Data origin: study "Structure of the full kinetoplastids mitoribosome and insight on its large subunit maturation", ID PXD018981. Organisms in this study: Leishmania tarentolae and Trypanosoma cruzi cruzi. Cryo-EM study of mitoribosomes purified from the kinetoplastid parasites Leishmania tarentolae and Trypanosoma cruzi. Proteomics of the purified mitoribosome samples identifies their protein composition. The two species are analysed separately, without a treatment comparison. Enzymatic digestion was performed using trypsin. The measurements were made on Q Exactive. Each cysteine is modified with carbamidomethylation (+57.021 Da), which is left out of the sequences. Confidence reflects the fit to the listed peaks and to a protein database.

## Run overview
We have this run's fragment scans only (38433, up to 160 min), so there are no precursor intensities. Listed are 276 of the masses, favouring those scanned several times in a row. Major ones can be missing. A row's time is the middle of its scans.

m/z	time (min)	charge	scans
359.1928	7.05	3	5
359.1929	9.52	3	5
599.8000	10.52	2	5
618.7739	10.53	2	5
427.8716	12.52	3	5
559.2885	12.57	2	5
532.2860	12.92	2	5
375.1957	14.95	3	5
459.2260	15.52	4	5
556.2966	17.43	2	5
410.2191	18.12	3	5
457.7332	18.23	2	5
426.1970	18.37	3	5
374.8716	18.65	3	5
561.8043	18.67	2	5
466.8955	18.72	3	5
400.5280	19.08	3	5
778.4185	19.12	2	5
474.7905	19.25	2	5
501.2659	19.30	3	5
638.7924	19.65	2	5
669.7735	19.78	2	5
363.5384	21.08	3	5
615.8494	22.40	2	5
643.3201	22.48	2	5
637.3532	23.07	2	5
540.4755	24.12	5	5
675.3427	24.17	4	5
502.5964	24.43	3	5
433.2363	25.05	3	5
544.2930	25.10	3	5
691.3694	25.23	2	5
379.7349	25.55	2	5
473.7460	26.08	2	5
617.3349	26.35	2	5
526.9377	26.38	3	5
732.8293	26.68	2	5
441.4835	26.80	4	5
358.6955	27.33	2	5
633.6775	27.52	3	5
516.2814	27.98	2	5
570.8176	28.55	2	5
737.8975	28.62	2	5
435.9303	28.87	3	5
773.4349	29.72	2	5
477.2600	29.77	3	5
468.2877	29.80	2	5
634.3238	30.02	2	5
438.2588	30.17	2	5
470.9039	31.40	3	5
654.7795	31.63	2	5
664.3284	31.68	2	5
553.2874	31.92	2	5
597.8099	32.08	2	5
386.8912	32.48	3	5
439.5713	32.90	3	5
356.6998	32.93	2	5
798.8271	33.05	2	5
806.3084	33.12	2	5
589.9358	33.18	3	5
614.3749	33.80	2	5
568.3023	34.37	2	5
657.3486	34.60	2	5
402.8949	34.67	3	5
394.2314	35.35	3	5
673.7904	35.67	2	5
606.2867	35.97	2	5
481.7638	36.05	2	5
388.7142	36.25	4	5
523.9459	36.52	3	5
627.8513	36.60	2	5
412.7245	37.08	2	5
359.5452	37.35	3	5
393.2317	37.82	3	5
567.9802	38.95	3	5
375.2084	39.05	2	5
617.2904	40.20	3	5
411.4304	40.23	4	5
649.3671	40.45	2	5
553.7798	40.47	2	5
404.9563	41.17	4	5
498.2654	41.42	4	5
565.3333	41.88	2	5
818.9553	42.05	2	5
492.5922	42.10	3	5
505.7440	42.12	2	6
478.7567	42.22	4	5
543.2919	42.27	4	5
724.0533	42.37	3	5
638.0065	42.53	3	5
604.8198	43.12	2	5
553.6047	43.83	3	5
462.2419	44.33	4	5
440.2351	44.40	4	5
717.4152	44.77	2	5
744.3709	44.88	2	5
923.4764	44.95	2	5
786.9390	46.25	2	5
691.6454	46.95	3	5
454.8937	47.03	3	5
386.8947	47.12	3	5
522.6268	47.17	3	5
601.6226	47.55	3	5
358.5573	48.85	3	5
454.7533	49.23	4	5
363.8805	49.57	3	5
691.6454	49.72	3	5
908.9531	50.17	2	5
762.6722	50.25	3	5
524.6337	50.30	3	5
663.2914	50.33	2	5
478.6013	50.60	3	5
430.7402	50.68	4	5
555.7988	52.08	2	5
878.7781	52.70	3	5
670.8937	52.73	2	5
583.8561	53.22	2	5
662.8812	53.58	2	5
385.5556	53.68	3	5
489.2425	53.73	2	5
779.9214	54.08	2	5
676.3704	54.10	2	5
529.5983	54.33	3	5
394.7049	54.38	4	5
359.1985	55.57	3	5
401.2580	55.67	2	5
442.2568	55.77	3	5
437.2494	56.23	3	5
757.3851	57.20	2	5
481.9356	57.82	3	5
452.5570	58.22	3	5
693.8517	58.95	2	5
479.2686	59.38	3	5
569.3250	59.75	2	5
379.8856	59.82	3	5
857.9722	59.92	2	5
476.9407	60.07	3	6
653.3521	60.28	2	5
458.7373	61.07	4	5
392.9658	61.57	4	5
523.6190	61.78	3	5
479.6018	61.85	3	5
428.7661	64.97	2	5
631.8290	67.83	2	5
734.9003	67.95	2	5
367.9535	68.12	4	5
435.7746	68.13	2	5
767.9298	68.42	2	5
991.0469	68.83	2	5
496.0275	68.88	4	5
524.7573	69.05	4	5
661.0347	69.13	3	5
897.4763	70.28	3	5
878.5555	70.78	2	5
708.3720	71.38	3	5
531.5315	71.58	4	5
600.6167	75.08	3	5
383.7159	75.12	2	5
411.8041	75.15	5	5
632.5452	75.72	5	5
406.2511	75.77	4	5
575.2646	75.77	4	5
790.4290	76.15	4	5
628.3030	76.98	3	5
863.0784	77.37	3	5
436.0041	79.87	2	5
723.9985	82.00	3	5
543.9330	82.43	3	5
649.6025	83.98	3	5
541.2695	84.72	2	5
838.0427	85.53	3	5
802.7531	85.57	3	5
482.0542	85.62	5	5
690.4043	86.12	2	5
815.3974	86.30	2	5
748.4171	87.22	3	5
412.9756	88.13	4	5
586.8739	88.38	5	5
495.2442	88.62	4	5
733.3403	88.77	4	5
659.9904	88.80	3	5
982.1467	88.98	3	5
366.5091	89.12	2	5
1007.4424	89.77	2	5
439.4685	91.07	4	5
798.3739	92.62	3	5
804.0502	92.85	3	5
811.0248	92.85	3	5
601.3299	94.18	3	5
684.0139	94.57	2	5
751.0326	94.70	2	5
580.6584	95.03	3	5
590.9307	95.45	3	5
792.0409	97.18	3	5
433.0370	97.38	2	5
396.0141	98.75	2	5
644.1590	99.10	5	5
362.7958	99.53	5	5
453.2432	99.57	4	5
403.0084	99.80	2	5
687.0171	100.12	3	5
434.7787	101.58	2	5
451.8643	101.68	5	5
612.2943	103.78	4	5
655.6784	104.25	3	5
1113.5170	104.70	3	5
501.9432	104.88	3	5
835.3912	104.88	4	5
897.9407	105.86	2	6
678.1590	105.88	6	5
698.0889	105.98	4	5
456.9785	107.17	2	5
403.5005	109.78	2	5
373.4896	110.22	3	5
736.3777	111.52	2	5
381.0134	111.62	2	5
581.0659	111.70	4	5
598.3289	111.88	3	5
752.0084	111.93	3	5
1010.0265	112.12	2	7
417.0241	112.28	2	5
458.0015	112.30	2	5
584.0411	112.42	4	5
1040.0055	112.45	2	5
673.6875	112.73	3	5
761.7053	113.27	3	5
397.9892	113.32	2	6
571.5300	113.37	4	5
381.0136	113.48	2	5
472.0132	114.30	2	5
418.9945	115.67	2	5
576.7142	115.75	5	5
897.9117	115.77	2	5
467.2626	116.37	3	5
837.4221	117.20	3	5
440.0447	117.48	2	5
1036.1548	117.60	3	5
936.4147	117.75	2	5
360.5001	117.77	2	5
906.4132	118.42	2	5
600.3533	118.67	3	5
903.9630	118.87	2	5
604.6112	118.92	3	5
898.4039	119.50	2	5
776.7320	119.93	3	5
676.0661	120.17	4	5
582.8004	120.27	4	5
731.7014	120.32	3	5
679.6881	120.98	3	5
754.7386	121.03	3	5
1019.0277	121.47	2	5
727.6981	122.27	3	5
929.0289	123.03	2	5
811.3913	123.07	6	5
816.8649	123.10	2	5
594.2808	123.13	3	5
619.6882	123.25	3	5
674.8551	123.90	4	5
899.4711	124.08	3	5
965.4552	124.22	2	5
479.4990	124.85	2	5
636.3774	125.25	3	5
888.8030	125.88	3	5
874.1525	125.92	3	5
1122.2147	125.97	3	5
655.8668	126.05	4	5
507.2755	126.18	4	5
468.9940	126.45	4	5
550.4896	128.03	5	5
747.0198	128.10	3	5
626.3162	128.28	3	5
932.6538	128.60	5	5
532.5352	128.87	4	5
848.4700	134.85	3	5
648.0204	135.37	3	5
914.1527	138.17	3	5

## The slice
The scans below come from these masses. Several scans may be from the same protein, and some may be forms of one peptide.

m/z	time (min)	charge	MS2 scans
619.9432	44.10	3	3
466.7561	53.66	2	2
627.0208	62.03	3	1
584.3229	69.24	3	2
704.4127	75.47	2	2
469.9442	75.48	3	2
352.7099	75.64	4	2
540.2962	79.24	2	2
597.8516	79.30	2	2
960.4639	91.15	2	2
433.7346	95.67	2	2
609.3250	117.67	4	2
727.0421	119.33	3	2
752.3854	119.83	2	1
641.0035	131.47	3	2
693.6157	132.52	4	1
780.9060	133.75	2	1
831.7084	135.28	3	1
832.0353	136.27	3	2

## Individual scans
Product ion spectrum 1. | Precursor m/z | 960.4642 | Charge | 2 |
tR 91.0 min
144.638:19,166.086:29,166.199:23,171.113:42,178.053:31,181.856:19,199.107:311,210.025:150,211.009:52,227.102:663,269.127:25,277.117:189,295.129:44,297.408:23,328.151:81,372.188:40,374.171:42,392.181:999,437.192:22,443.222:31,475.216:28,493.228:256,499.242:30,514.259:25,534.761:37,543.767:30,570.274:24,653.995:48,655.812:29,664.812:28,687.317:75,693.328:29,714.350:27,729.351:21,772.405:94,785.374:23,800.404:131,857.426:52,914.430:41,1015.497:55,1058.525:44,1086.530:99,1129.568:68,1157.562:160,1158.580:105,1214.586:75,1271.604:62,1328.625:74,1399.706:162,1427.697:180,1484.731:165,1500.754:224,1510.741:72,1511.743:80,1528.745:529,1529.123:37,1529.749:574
Best match: RGGSGTGNIGGTAAGGGVTPEF, probability 0.99
Source protein: a variant or close relative of Uncharacterized protein (ECC02_004773, A0A7J6Y819, Trypanosoma cruzi)
Interpreted peaks: {"y1": 166.086, "y2": 295.129, "y3": 392.181, "y4": 493.228, "b8": 687.317, "b9": 800.404, "b10": 857.426, "b12": 1015.497, "b13": 1086.530, "b13(2+)": 543.767, "b14": 1157.562, "b15": 1214.586, "b16": 1271.604, "b17": 1328.625, "b17(2+)": 664.812, "b18": 1427.697, "b18(2+)": 714.350, "b19": 1528.745, "y2-H2O": 277.117, "y3-H2O": 374.171, "y4-H2O": 475.216, "b12-H2O(2+)": 499.242, "b13-H2O(2+)": 534.761, "b14-H2O(2+)": 570.274, "b17-H2O(2+)": 655.812, "b19-H2O": 1510.741, "a9": 772.405, "a14": 1129.568, "a18": 1399.706, "a19": 1500.754, "int(IG)": 171.113, "int(TP)": 199.107, "int(PE)": 227.102, "int(TPE)": 328.151, "b19-H2O 13C": 1511.743, "b19 13C": 1529.749}

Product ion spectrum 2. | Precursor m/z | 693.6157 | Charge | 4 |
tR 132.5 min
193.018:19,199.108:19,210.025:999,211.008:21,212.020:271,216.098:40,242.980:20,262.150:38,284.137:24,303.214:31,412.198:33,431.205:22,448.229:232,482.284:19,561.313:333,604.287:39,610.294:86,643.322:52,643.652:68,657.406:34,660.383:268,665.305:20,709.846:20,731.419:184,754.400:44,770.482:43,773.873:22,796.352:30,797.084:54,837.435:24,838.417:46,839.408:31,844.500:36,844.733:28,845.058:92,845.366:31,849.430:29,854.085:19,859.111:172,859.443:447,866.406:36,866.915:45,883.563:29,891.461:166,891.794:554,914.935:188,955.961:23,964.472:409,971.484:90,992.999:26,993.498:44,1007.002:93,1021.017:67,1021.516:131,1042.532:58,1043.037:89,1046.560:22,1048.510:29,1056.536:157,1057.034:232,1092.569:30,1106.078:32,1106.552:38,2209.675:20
Best match: VPWQPSRFGRENLSASDLAVLWSR, probability 0.90
Source protein: Uncharacterized protein (ECC02_004773, A0A7J6Y819, Trypanosoma cruzi)
Interpreted peaks: {"y2": 262.150, "y3": 448.229, "y4": 561.313, "y5": 660.383, "y6": 731.419, "y7": 844.500, "y9": 1046.560, "y20(3+)": 754.400, "y21(3+)": 797.084, "y22(3+)": 859.111, "y23(3+)": 891.461, "b17(2+)": 964.472, "b17(3+)": 643.322, "b18(2+)": 1021.017, "b19(2+)": 1056.536, "b20(2+)": 1106.078, "b22(3+)": 837.435, "y3-NH3": 431.205, "b17-NH3(2+)": 955.961, "int(PWQ)": 412.198, "b17(3+) 13C": 643.652, "y22(3+) 13C": 859.443, "b18(2+) 13C": 1021.516, "b19(2+) 13C": 1057.034}

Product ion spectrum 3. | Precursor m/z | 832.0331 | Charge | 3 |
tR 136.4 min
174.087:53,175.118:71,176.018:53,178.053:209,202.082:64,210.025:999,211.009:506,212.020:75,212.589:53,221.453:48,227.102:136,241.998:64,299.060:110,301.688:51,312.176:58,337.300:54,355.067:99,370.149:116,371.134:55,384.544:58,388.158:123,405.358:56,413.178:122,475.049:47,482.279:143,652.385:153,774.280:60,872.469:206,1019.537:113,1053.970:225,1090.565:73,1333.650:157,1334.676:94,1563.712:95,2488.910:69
Best match: NSWPEWMDN[Deamidated]GADAFGYGIGLHR, probability 0.90
Source protein: Uncharacterized protein (C3747_85g174, A0A2V2WKL6, Trypanosoma cruzi)
Interpreted peaks: {"y1": 175.118, "y2": 312.176, "y4": 482.279, "y6": 652.385, "y8": 872.469, "y9": 1019.537, "y10": 1090.565, "y13": 1333.650, "y15": 1563.712, "y19(2+)": 1053.970, "b2": 202.082, "b3": 388.158, "b3-H2O": 370.149, "b3-NH3": 371.134, "a2": 174.087, "int(WPE)": 413.178}

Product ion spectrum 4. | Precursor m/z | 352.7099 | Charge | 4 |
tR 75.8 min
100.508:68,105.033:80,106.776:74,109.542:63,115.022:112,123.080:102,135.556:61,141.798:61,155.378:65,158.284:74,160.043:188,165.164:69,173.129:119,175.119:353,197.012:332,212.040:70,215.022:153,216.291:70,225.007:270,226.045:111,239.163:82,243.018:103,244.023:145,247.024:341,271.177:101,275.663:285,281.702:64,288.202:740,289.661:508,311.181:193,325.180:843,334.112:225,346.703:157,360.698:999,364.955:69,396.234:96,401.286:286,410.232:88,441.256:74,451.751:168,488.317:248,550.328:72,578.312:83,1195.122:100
Best match: GRGIGHAAVTSILR, probability 0.99
Source protein: Uncharacterized protein (ECC02_004773, A0A7J6Y819, Trypanosoma cruzi)
Interpreted peaks: {"y1": 175.119, "y2": 288.202, "y3": 401.286, "y4": 488.317, "b5": 441.256, "b6": 578.312, "b6(2+)": 289.661, "b7(2+)": 325.180, "b8(2+)": 360.698, "b9(2+)": 410.232, "y2-NH3": 271.177, "b10-H2O(2+)": 451.751}

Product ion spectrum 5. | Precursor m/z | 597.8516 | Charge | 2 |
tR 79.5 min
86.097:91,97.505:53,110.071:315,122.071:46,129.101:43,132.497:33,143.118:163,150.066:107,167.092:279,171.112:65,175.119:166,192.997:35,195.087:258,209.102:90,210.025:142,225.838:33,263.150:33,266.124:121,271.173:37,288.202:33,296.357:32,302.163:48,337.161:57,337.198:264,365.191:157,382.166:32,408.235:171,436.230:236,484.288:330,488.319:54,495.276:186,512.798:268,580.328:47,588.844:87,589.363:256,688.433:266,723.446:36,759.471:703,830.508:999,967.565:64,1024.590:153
Against scan 4, this peptide measures about 213.12 Da lighter. The peaks in common include that scan's y1, y2 and y4. Shifted by that mass: scan 4's b6 to 365.191 (b4 here).
Best match: GIGHAAVTSILR, probability 0.99
Source protein: Uncharacterized protein (ECC02_004773, A0A7J6Y819, Trypanosoma cruzi)
Interpreted peaks: {"y1": 175.119, "y2": 288.202, "y4": 488.319, "y5": 589.363, "y6": 688.433, "y7": 759.471, "y8": 830.508, "y9": 967.565, "y9(2+)": 484.288, "y10": 1024.590, "y10(2+)": 512.798, "b2": 171.112, "b4": 365.191, "b5": 436.230, "y2-NH3": 271.173, "a2": 143.118, "a4": 337.198, "a5": 408.235, "prec-H2O(2+)": 588.844, "int(GH-CO)": 167.092, "int(GH)": 195.087, "int(HA)": 209.102, "int(GHA)": 266.124, "int(GHAA)": 337.161, "imm(L/I)": 86.097, "imm(H)": 110.071}

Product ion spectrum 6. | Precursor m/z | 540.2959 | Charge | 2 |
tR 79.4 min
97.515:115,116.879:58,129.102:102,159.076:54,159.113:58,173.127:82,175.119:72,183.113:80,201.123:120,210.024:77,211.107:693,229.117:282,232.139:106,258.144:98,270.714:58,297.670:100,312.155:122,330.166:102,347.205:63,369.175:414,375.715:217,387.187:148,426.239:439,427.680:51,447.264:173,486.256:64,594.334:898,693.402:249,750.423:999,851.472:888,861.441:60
Best match: [Acetyl]-SVTGVFSKGR, probability 0.99
Source protein: Uncharacterized protein (ECC02_004773, A0A7J6Y819, Trypanosoma cruzi)
Interpreted peaks: {"y1": 175.119, "y2": 232.139, "y4": 447.264, "y5": 594.334, "y5(2+)": 297.670, "y6": 693.402, "y6(2+)": 347.205, "y7": 750.423, "y7(2+)": 375.715, "y8": 851.472, "y8(2+)": 426.239, "b2": 229.117, "b3": 330.166, "b4": 387.187, "b5": 486.256, "b2-H2O": 211.107, "b3-H2O": 312.155, "b4-H2O": 369.175, "a2": 201.123, "int(TG)": 159.076, "int(VTG)": 258.144}

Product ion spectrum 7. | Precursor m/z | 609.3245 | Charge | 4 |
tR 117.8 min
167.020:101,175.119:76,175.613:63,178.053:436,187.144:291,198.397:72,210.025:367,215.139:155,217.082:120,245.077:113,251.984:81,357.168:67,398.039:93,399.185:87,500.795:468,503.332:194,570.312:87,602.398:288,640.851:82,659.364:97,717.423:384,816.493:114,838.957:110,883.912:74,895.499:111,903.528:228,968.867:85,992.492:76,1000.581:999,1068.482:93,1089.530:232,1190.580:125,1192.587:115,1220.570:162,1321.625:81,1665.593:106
Best match: ITDESVIRQFNMPSVDVTKVR, probability 0.99
Source protein: Uncharacterized protein (C3747_85g174, A0A2V2WKL6, Trypanosoma cruzi)
Interpreted peaks: {"y1": 175.119, "y4": 503.332, "y5": 602.398, "y6": 717.423, "y7": 816.493, "y8": 903.528, "y9": 1000.581, "y9(2+)": 500.795, "y14(2+)": 838.957, "y15(2+)": 895.499, "y17(3+)": 659.364, "b2": 215.139, "a2": 187.144, "int(TD)": 217.082, "int(DE)": 245.077, "int(PSVD)": 399.185}

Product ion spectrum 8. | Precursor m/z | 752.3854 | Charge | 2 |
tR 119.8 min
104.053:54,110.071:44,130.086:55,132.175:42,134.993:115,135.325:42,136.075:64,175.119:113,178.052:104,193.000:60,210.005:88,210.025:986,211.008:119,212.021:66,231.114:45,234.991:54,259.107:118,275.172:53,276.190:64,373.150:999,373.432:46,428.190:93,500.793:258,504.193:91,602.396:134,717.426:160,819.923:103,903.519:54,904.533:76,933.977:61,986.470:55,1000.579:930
Against scan 7, this peptide measures about 930.51 Da lighter. Recurring here: scan 7's y1, y5, y6, y8, y9 and y9(2+).
Best match: [Gln->pyro-Glu]-QFNMPSVDVTKVR, probability 0.99
Source protein: Uncharacterized protein (C3747_85g174, A0A2V2WKL6, Trypanosoma cruzi)
Interpreted peaks: {"y1": 175.119, "y5": 602.396, "y6": 717.426, "y8": 903.519, "y9": 1000.579, "y9(2+)": 500.793, "b2": 259.107, "b3": 373.150, "b4": 504.193, "a2": 231.114, "imm(M)": 104.053}

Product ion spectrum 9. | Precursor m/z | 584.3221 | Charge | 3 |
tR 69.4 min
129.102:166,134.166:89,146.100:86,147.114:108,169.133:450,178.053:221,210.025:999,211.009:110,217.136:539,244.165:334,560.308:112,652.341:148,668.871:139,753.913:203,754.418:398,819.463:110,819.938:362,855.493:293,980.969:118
Best match: IMGLDTHKPVVSQTPK, probability 0.90
Source protein: Uncharacterized protein (C3747_85g174, A0A2V2WKL6, Trypanosoma cruzi)
Interpreted peaks: {"y1": 147.114, "y2": 244.165, "y5": 560.308, "y8": 855.493, "y12(2+)": 668.871, "y14(2+)": 753.913, "y1-H2O": 129.102, "a2": 217.136}

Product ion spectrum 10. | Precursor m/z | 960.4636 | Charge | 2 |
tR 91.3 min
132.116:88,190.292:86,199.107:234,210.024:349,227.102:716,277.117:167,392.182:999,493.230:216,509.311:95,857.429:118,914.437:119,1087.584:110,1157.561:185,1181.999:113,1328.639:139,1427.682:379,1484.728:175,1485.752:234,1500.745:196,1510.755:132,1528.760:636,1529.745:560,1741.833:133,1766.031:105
The same precursor as scan 1 and at about the same time. The peaks in common include that scan's b10, b14, b17, b18, b19, y3 and y4.
Best match: RGGSGTGNIGGTAAGGGVTPEF, probability 0.90
Source protein: a variant or close relative of Uncharacterized protein (ECC02_004773, A0A7J6Y819, Trypanosoma cruzi)
Interpreted peaks: {"y3": 392.182, "y4": 493.230, "b10": 857.429, "b11": 914.437, "b14": 1157.561, "b17": 1328.639, "b18": 1427.682, "b19": 1528.760, "y2-H2O": 277.117, "b19-H2O": 1510.755, "a19": 1500.745, "int(TP)": 199.107, "int(PE)": 227.102}

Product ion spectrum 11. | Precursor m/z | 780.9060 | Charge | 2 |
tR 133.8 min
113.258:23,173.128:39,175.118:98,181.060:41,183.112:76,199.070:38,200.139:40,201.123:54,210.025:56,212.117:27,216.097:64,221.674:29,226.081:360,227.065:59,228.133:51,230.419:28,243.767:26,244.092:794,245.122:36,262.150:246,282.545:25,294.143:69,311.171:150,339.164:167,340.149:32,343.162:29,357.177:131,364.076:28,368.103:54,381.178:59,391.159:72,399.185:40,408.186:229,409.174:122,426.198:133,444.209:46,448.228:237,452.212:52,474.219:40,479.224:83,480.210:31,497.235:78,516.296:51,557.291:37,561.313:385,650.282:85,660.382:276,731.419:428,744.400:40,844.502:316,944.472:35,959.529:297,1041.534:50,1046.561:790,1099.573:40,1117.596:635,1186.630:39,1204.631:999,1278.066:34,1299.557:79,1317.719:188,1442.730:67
Compared with scan 2, the neutral mass is about 1210.64 Da lighter. Recurring here: scan 2's y2, y3, y4, y5, y6, y7 and y9.
Best match: ENLSASDLAVLWSR, probability 0.99
Source protein: Uncharacterized protein (ECC02_004773, A0A7J6Y819, Trypanosoma cruzi)
Interpreted peaks: {"y1": 175.118, "y2": 262.150, "y3": 448.228, "y4": 561.313, "y5": 660.382, "y6": 731.419, "y7": 844.502, "y8": 959.529, "y9": 1046.561, "y10": 1117.596, "y11": 1204.631, "y12": 1317.719, "b2": 244.092, "b3": 357.177, "b4": 444.209, "y2-NH3": 245.122, "y11-H2O": 1186.630, "b2-H2O": 226.081, "b2-NH3": 227.065, "b3-H2O": 339.164, "b3-NH3": 340.149, "b4-H2O": 426.198, "b5-H2O": 497.235, "a2": 216.097, "int(LS-CO)": 173.128, "int(LS-H2O)": 183.112, "int(NL-CO)": 200.139, "int(LS)": 201.123, "int(NL)": 228.133}

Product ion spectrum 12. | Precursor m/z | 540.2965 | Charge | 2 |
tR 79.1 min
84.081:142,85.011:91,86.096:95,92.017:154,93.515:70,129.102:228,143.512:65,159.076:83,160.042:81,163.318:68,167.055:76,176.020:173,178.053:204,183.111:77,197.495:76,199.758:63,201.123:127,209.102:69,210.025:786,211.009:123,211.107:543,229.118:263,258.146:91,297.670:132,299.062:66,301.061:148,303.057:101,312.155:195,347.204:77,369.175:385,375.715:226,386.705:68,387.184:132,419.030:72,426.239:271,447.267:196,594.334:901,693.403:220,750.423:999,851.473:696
The same precursor as scan 6 and at about the same time. Recurring here: that scan's y5, y5(2+), y6, y6(2+), y7, y7(2+), y8 and y8(2+).
Best match: [Acetyl]-SVTGVFSKGR, probability 0.99
Source protein: Uncharacterized protein (ECC02_004773, A0A7J6Y819, Trypanosoma cruzi)
Interpreted peaks: {"y4": 447.267, "y5": 594.334, "y5(2+)": 297.670, "y6": 693.403, "y6(2+)": 347.204, "y7": 750.423, "y7(2+)": 375.715, "y8": 851.473, "y8(2+)": 426.239, "b2": 229.118, "b4": 387.184, "b2-H2O": 211.107, "b3-H2O": 312.155, "b4-H2O": 369.175, "a2": 201.123, "int(TG)": 159.076, "int(VTG)": 258.146, "imm(K-NH3)": 84.081}

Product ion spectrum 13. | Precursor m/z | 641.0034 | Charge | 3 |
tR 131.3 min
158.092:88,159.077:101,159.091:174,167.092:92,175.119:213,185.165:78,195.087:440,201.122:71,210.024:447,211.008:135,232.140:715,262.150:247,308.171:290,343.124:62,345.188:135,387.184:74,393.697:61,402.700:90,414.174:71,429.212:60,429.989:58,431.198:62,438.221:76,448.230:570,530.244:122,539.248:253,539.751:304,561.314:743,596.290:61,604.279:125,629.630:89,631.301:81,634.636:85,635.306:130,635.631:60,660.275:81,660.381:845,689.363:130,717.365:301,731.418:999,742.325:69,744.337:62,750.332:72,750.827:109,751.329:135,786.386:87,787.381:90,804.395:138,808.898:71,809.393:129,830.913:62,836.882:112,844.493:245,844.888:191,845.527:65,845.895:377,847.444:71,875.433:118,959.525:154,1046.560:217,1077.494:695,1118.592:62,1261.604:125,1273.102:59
Relative to scan 11, the neutral mass is about 360.19 Da heavier. Shared peaks include that scan's y2, y3, y4, y5, y6, y7, y8 and y9. Moved by the same mass: that scan's b2 to 604.279 (b5 here), b3 to 717.365 (b6 here), b4 to 804.395 (b7 here).
Best match: FGRENLSASDLAVLWSR, probability 0.99
Source protein: Uncharacterized protein (ECC02_004773, A0A7J6Y819, Trypanosoma cruzi)
Interpreted peaks: {"y1": 175.119, "y2": 262.150, "y3": 448.230, "y4": 561.314, "y5": 660.381, "y6": 731.418, "y7": 844.493, "y8": 959.525, "y9": 1046.560, "b5": 604.279, "b6": 717.365, "b7": 804.395, "b7(2+)": 402.700, "b8": 875.433, "b8(2+)": 438.221, "b10": 1077.494, "b10(2+)": 539.248, "b12": 1261.604, "b12(2+)": 631.301, "y1-NH3": 158.092, "y3-NH3": 431.198, "b7-H2O": 786.386, "b7-NH3": 787.381, "b7-H2O(2+)": 393.697, "b8-H2O(2+)": 429.212, "b10-H2O(2+)": 530.244, "a8": 847.444, "int(SA)": 159.077, "int(LS)": 201.122, "int(ASDL)": 387.184, "imm(W)": 159.091, "b10(2+) 13C": 539.751}

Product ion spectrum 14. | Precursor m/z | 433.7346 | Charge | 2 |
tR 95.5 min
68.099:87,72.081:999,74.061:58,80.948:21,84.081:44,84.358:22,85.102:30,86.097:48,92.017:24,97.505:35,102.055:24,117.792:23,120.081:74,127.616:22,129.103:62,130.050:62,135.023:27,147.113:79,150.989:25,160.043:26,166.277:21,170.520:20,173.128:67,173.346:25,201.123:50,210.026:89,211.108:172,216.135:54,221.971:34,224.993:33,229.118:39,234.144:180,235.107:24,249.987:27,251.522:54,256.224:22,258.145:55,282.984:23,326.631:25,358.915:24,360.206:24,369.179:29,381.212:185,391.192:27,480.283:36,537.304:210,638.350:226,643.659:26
Against scan 6, this peptide measures about 213.12 Da lighter. The peaks in common include scan 6's b2. Moved by the same mass: that scan's y4 to 234.144 (y2 here), y5 to 381.212 (y3 here), y6 to 480.283 (y4 here), y7 to 537.304 (y5 here), y8 to 638.350 (y6 here).
Best match: [Acetyl]-SVTGVFSK, probability 0.99
Source protein: Uncharacterized protein (ECC02_004773, A0A7J6Y819, Trypanosoma cruzi)
Interpreted peaks: {"y1": 147.113, "y2": 234.144, "y3": 381.212, "y4": 480.283, "y5": 537.304, "y6": 638.350, "b1": 130.050, "b2": 229.118, "y1-H2O": 129.103, "y2-H2O": 216.135, "y7-H2O(2+)": 360.206, "b2-H2O": 211.108, "b4-H2O": 369.179, "a1": 102.055, "a2": 201.123, "int(FS)": 235.107, "int(VTG)": 258.145, "imm(V)": 72.081, "imm(T)": 74.061, "imm(K-NH3)": 84.081, "imm(F)": 120.081}

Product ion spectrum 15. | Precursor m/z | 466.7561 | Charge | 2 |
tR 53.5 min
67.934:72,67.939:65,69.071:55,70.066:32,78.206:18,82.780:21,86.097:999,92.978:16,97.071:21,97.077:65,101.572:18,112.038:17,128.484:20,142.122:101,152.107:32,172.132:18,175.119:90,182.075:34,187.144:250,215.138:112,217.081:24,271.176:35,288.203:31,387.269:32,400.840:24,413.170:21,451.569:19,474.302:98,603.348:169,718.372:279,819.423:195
Best match: ITDESVIR, probability 0.99
Source protein: Uncharacterized protein (C3747_85g174, A0A2V2WKL6, Trypanosoma cruzi)
Interpreted peaks: {"y1": 175.119, "y2": 288.203, "y3": 387.269, "y4": 474.302, "y5": 603.348, "y6": 718.372, "y7": 819.423, "b2": 215.138, "y2-NH3": 271.176, "a2": 187.144, "int(TD)": 217.081, "imm(L/I)": 86.097}

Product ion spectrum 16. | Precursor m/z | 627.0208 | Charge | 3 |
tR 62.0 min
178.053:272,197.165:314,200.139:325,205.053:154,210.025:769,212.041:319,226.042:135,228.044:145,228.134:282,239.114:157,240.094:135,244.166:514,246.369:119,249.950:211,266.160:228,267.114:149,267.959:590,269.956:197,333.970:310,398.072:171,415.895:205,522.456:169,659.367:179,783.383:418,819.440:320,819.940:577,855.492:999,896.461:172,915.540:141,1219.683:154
Best match: KIMGLDTHKPVVSQTPK, probability 0.90
Source protein: Uncharacterized protein (C3747_85g174, A0A2V2WKL6, Trypanosoma cruzi)
Interpreted peaks: {"y2": 244.166, "y6": 659.367, "y8": 855.492, "y15(2+)": 819.440, "b8": 896.461, "y4-H2O(2+)": 228.134, "y15(2+) 13C": 819.940}

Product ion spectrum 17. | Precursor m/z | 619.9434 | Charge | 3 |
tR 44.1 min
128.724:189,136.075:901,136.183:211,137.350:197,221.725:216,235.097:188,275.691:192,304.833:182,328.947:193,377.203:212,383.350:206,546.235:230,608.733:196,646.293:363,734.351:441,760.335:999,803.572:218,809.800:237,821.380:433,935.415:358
Best match: YRDGPGNYNSGYHTEK, probability 0.90
Source protein: Uncharacterized protein (ECC02_004773, A0A7J6Y819, Trypanosoma cruzi)
Interpreted peaks: {"y3": 377.203, "y6": 734.351, "y7": 821.380, "y8": 935.415, "b6": 646.293, "b7": 760.335, "imm(Y)": 136.075}

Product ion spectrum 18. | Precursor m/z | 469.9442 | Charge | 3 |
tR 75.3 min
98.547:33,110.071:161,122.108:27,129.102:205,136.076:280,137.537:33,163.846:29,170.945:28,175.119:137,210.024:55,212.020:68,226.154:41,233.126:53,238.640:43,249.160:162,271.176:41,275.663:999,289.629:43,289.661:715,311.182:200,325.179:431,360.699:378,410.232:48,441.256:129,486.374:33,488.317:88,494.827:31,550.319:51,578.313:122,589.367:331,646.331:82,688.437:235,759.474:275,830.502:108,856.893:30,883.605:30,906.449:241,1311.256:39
Same neutral mass as scan 4, at another charge. The peaks in common include scan 4's b5, b6, b6(2+), b7(2+), b8(2+), b9(2+), y1 and y4.
Best match: GRGIGHAAVTSILR, probability 0.99
Source protein: Uncharacterized protein (ECC02_004773, A0A7J6Y819, Trypanosoma cruzi)
Interpreted peaks: {"y1": 175.119, "y4": 488.317, "y5": 589.367, "y6": 688.437, "y7": 759.474, "y8": 830.502, "b5": 441.256, "b6": 578.313, "b6(2+)": 289.661, "b7(2+)": 325.179, "b8(2+)": 360.699, "b9(2+)": 410.232, "y2-NH3": 271.176, "a6": 550.319, "imm(H)": 110.071}

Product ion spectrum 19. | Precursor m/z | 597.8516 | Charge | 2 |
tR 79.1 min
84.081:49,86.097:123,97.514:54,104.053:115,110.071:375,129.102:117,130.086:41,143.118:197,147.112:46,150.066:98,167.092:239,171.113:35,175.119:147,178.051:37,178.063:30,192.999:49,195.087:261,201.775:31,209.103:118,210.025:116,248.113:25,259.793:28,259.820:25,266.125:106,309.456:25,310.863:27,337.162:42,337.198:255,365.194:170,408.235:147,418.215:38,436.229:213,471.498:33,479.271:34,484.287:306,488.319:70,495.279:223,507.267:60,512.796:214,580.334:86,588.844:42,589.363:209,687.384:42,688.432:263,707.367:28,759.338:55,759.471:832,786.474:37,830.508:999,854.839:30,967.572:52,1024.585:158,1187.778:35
The same precursor as scan 5 and at about the same time. The peaks in common include that scan's y5, y6, y7, y8, y9, y9(2+), y10 and y10(2+).
Best match: GIGHAAVTSILR, probability 0.99
Source protein: Uncharacterized protein (ECC02_004773, A0A7J6Y819, Trypanosoma cruzi)
Interpreted peaks: {"y1": 175.119, "y4": 488.319, "y5": 589.363, "y6": 688.432, "y7": 759.471, "y8": 830.508, "y9": 967.572, "y9(2+)": 484.287, "y10": 1024.585, "y10(2+)": 512.796, "b2": 171.113, "b4": 365.194, "b5": 436.229, "b6": 507.267, "b5-H2O": 418.215, "a2": 143.118, "a4": 337.198, "a5": 408.235, "a6": 479.271, "prec-H2O(2+)": 588.844, "int(GH-CO)": 167.092, "int(GH)": 195.087, "int(HA)": 209.103, "int(GHA)": 266.125, "int(GHAA)": 337.162, "imm(L/I)": 86.097, "imm(H)": 110.071}

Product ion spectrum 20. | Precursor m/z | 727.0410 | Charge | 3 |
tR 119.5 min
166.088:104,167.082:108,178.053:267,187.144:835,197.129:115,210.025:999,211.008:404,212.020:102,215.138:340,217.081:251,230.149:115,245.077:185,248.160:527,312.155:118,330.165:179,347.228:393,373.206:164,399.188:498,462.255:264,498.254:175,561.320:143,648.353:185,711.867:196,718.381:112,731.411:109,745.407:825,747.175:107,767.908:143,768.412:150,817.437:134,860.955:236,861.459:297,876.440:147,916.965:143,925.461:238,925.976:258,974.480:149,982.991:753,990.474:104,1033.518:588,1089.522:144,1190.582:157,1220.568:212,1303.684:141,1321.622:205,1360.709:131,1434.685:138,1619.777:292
Compared with scan 7, this peptide measures about 255.17 Da lighter. Recurring here: scan 7's b2. Shifted by that mass: that scan's y4 to 248.160 (y2 here), y5 to 347.228 (y3 here), y6 to 462.255 (y4 here), y7 to 561.320 (y5 here), y8 to 648.353 (y6 here).
Best match: ITDESVIRQFNMPSVDVTK, probability 0.99
Source protein: Uncharacterized protein (C3747_85g174, A0A2V2WKL6, Trypanosoma cruzi)
Interpreted peaks: {"y2": 248.160, "y3": 347.228, "y4": 462.255, "y5": 561.320, "y6": 648.353, "y7": 745.407, "y7(2+)": 373.206, "y8": 876.440, "y9": 990.474, "y13(2+)": 767.908, "y14(2+)": 817.437, "y15(2+)": 860.955, "y16(2+)": 925.461, "y17(2+)": 982.991, "y18(2+)": 1033.518, "b2": 215.138, "b3": 330.165, "b12": 1434.685, "y2-H2O": 230.149, "y16-NH3(2+)": 916.965, "y17-NH3(2+)": 974.480, "b2-H2O": 197.129, "b3-H2O": 312.155, "a2": 187.144, "int(TD)": 217.081, "int(DE)": 245.077, "int(PSVD)": 399.188, "int(PSVDV)": 498.254, "y13(2+) 13C": 768.412, "y15(2+) 13C": 861.459}

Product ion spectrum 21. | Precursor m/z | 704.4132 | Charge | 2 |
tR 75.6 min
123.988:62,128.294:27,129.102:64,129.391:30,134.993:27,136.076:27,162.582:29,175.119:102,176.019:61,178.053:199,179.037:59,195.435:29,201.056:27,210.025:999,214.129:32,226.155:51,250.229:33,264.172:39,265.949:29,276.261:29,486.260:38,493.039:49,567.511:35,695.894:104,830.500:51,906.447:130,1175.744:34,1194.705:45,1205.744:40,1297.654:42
Best match: GRGIGHAAVTSILR, probability 0.60 / none of these, probability 0.40
Source protein: Uncharacterized protein (ECC02_004773, A0A7J6Y819, Trypanosoma cruzi), if the peptide is right
Interpreted peaks: {"y1": 175.119, "y8": 830.500, "y12": 1194.705, "b2": 214.129, "prec-NH3(2+)": 695.894}

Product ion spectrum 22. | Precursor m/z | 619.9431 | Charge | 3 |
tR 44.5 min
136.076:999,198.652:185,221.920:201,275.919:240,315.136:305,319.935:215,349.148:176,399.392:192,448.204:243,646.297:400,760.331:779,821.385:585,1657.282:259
The same precursor as scan 17 and at about the same time. Recurring here: scan 17's b6, b7 and y7.
Best match: YRDGPGNYNSGYHTEK, probability 0.60 / none of these, probability 0.40
Source protein: Uncharacterized protein (ECC02_004773, A0A7J6Y819, Trypanosoma cruzi), if the peptide is right
Interpreted peaks: {"y7": 821.385, "b6": 646.297, "b7": 760.331, "b6-NH3(2+)": 315.136, "imm(Y)": 136.076}

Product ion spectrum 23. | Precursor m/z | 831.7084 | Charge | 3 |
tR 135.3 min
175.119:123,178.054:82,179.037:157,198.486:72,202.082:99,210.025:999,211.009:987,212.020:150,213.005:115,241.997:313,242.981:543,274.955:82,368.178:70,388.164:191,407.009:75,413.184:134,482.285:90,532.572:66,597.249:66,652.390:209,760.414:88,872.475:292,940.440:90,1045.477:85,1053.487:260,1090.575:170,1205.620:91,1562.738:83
Relative to scan 3, the neutral mass is about 0.97 Da lighter. Recurring here: that scan's b2, b3, y1, y4, y6, y8 and y10. Moved by the same mass, divided by the ion's charge: that scan's y15 to 1562.738, y19(2+) to 1053.487.
Best match: NSWPEWMDNGADAFGYGIGLHR, probability 0.90
Source protein: Uncharacterized protein (C3747_85g174, A0A2V2WKL6, Trypanosoma cruzi)
Interpreted peaks: {"y1": 175.119, "y4": 482.285, "y6": 652.390, "y8": 872.475, "y10": 1090.575, "y11": 1205.620, "y15": 1562.738, "y17(2+)": 940.440, "y19(2+)": 1053.487, "b2": 202.082, "b3": 388.164, "int(WPE)": 413.184}

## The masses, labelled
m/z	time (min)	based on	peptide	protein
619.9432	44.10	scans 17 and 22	YRDGPGNYNSGYHTEK	Uncharacterized protein (A0A7J6Y819)
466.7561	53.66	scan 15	ITDESVIR	Uncharacterized protein (A0A2V2WKL6)
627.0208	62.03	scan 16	KIMGLDTHKPVVSQTPK	Uncharacterized protein (A0A2V2WKL6)
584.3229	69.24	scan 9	IMGLDTHKPVVSQTPK	Uncharacterized protein (A0A2V2WKL6)
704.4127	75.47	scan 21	GRGIGHAAVTSILR (uncertain)	Uncharacterized protein (A0A7J6Y819), if the peptide is right
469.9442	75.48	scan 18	GRGIGHAAVTSILR	Uncharacterized protein (A0A7J6Y819)
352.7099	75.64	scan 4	GRGIGHAAVTSILR	Uncharacterized protein (A0A7J6Y819)
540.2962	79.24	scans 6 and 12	[Acetyl]-SVTGVFSKGR	Uncharacterized protein (A0A7J6Y819)
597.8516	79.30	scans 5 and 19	GIGHAAVTSILR	Uncharacterized protein (A0A7J6Y819)
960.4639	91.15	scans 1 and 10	RGGSGTGNIGGTAAGGGVTPEF	a variant or close relative of Uncharacterized protein (A0A7J6Y819)
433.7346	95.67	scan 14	[Acetyl]-SVTGVFSK	Uncharacterized protein (A0A7J6Y819)
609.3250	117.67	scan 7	ITDESVIRQFNMPSVDVTKVR	Uncharacterized protein (A0A2V2WKL6)
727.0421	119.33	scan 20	ITDESVIRQFNMPSVDVTK	Uncharacterized protein (A0A2V2WKL6)
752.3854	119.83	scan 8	[Gln->pyro-Glu]-QFNMPSVDVTKVR	Uncharacterized protein (A0A2V2WKL6)
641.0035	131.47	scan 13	FGRENLSASDLAVLWSR	Uncharacterized protein (A0A7J6Y819)
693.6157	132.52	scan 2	VPWQPSRFGRENLSASDLAVLWSR	Uncharacterized protein (A0A7J6Y819)
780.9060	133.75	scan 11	ENLSASDLAVLWSR	Uncharacterized protein (A0A7J6Y819)
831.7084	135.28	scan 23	NSWPEWMDNGADAFGYGIGLHR	Uncharacterized protein (A0A2V2WKL6)
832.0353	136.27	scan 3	NSWPEWMDN[Deamidated]GADAFGYGIGLHR	Uncharacterized protein (A0A2V2WKL6)

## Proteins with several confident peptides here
- Scans 1, 2, 4, 5, 6, 10, 11, 12, 13, 14, 17, 18 and 19: 9 peptides of Uncharacterized protein (ECC02_004773, A0A7J6Y819, Trypanosoma cruzi) or of its close relatives. Scans 21 and 22 may belong here too.
- Scans 3, 7, 8, 9, 15, 16, 20 and 23: 7 peptides of Uncharacterized protein (C3747_85g174, A0A2V2WKL6, Trypanosoma cruzi). These scans cover residues 47-68, 133-153 and 164-180 of its 196 residues.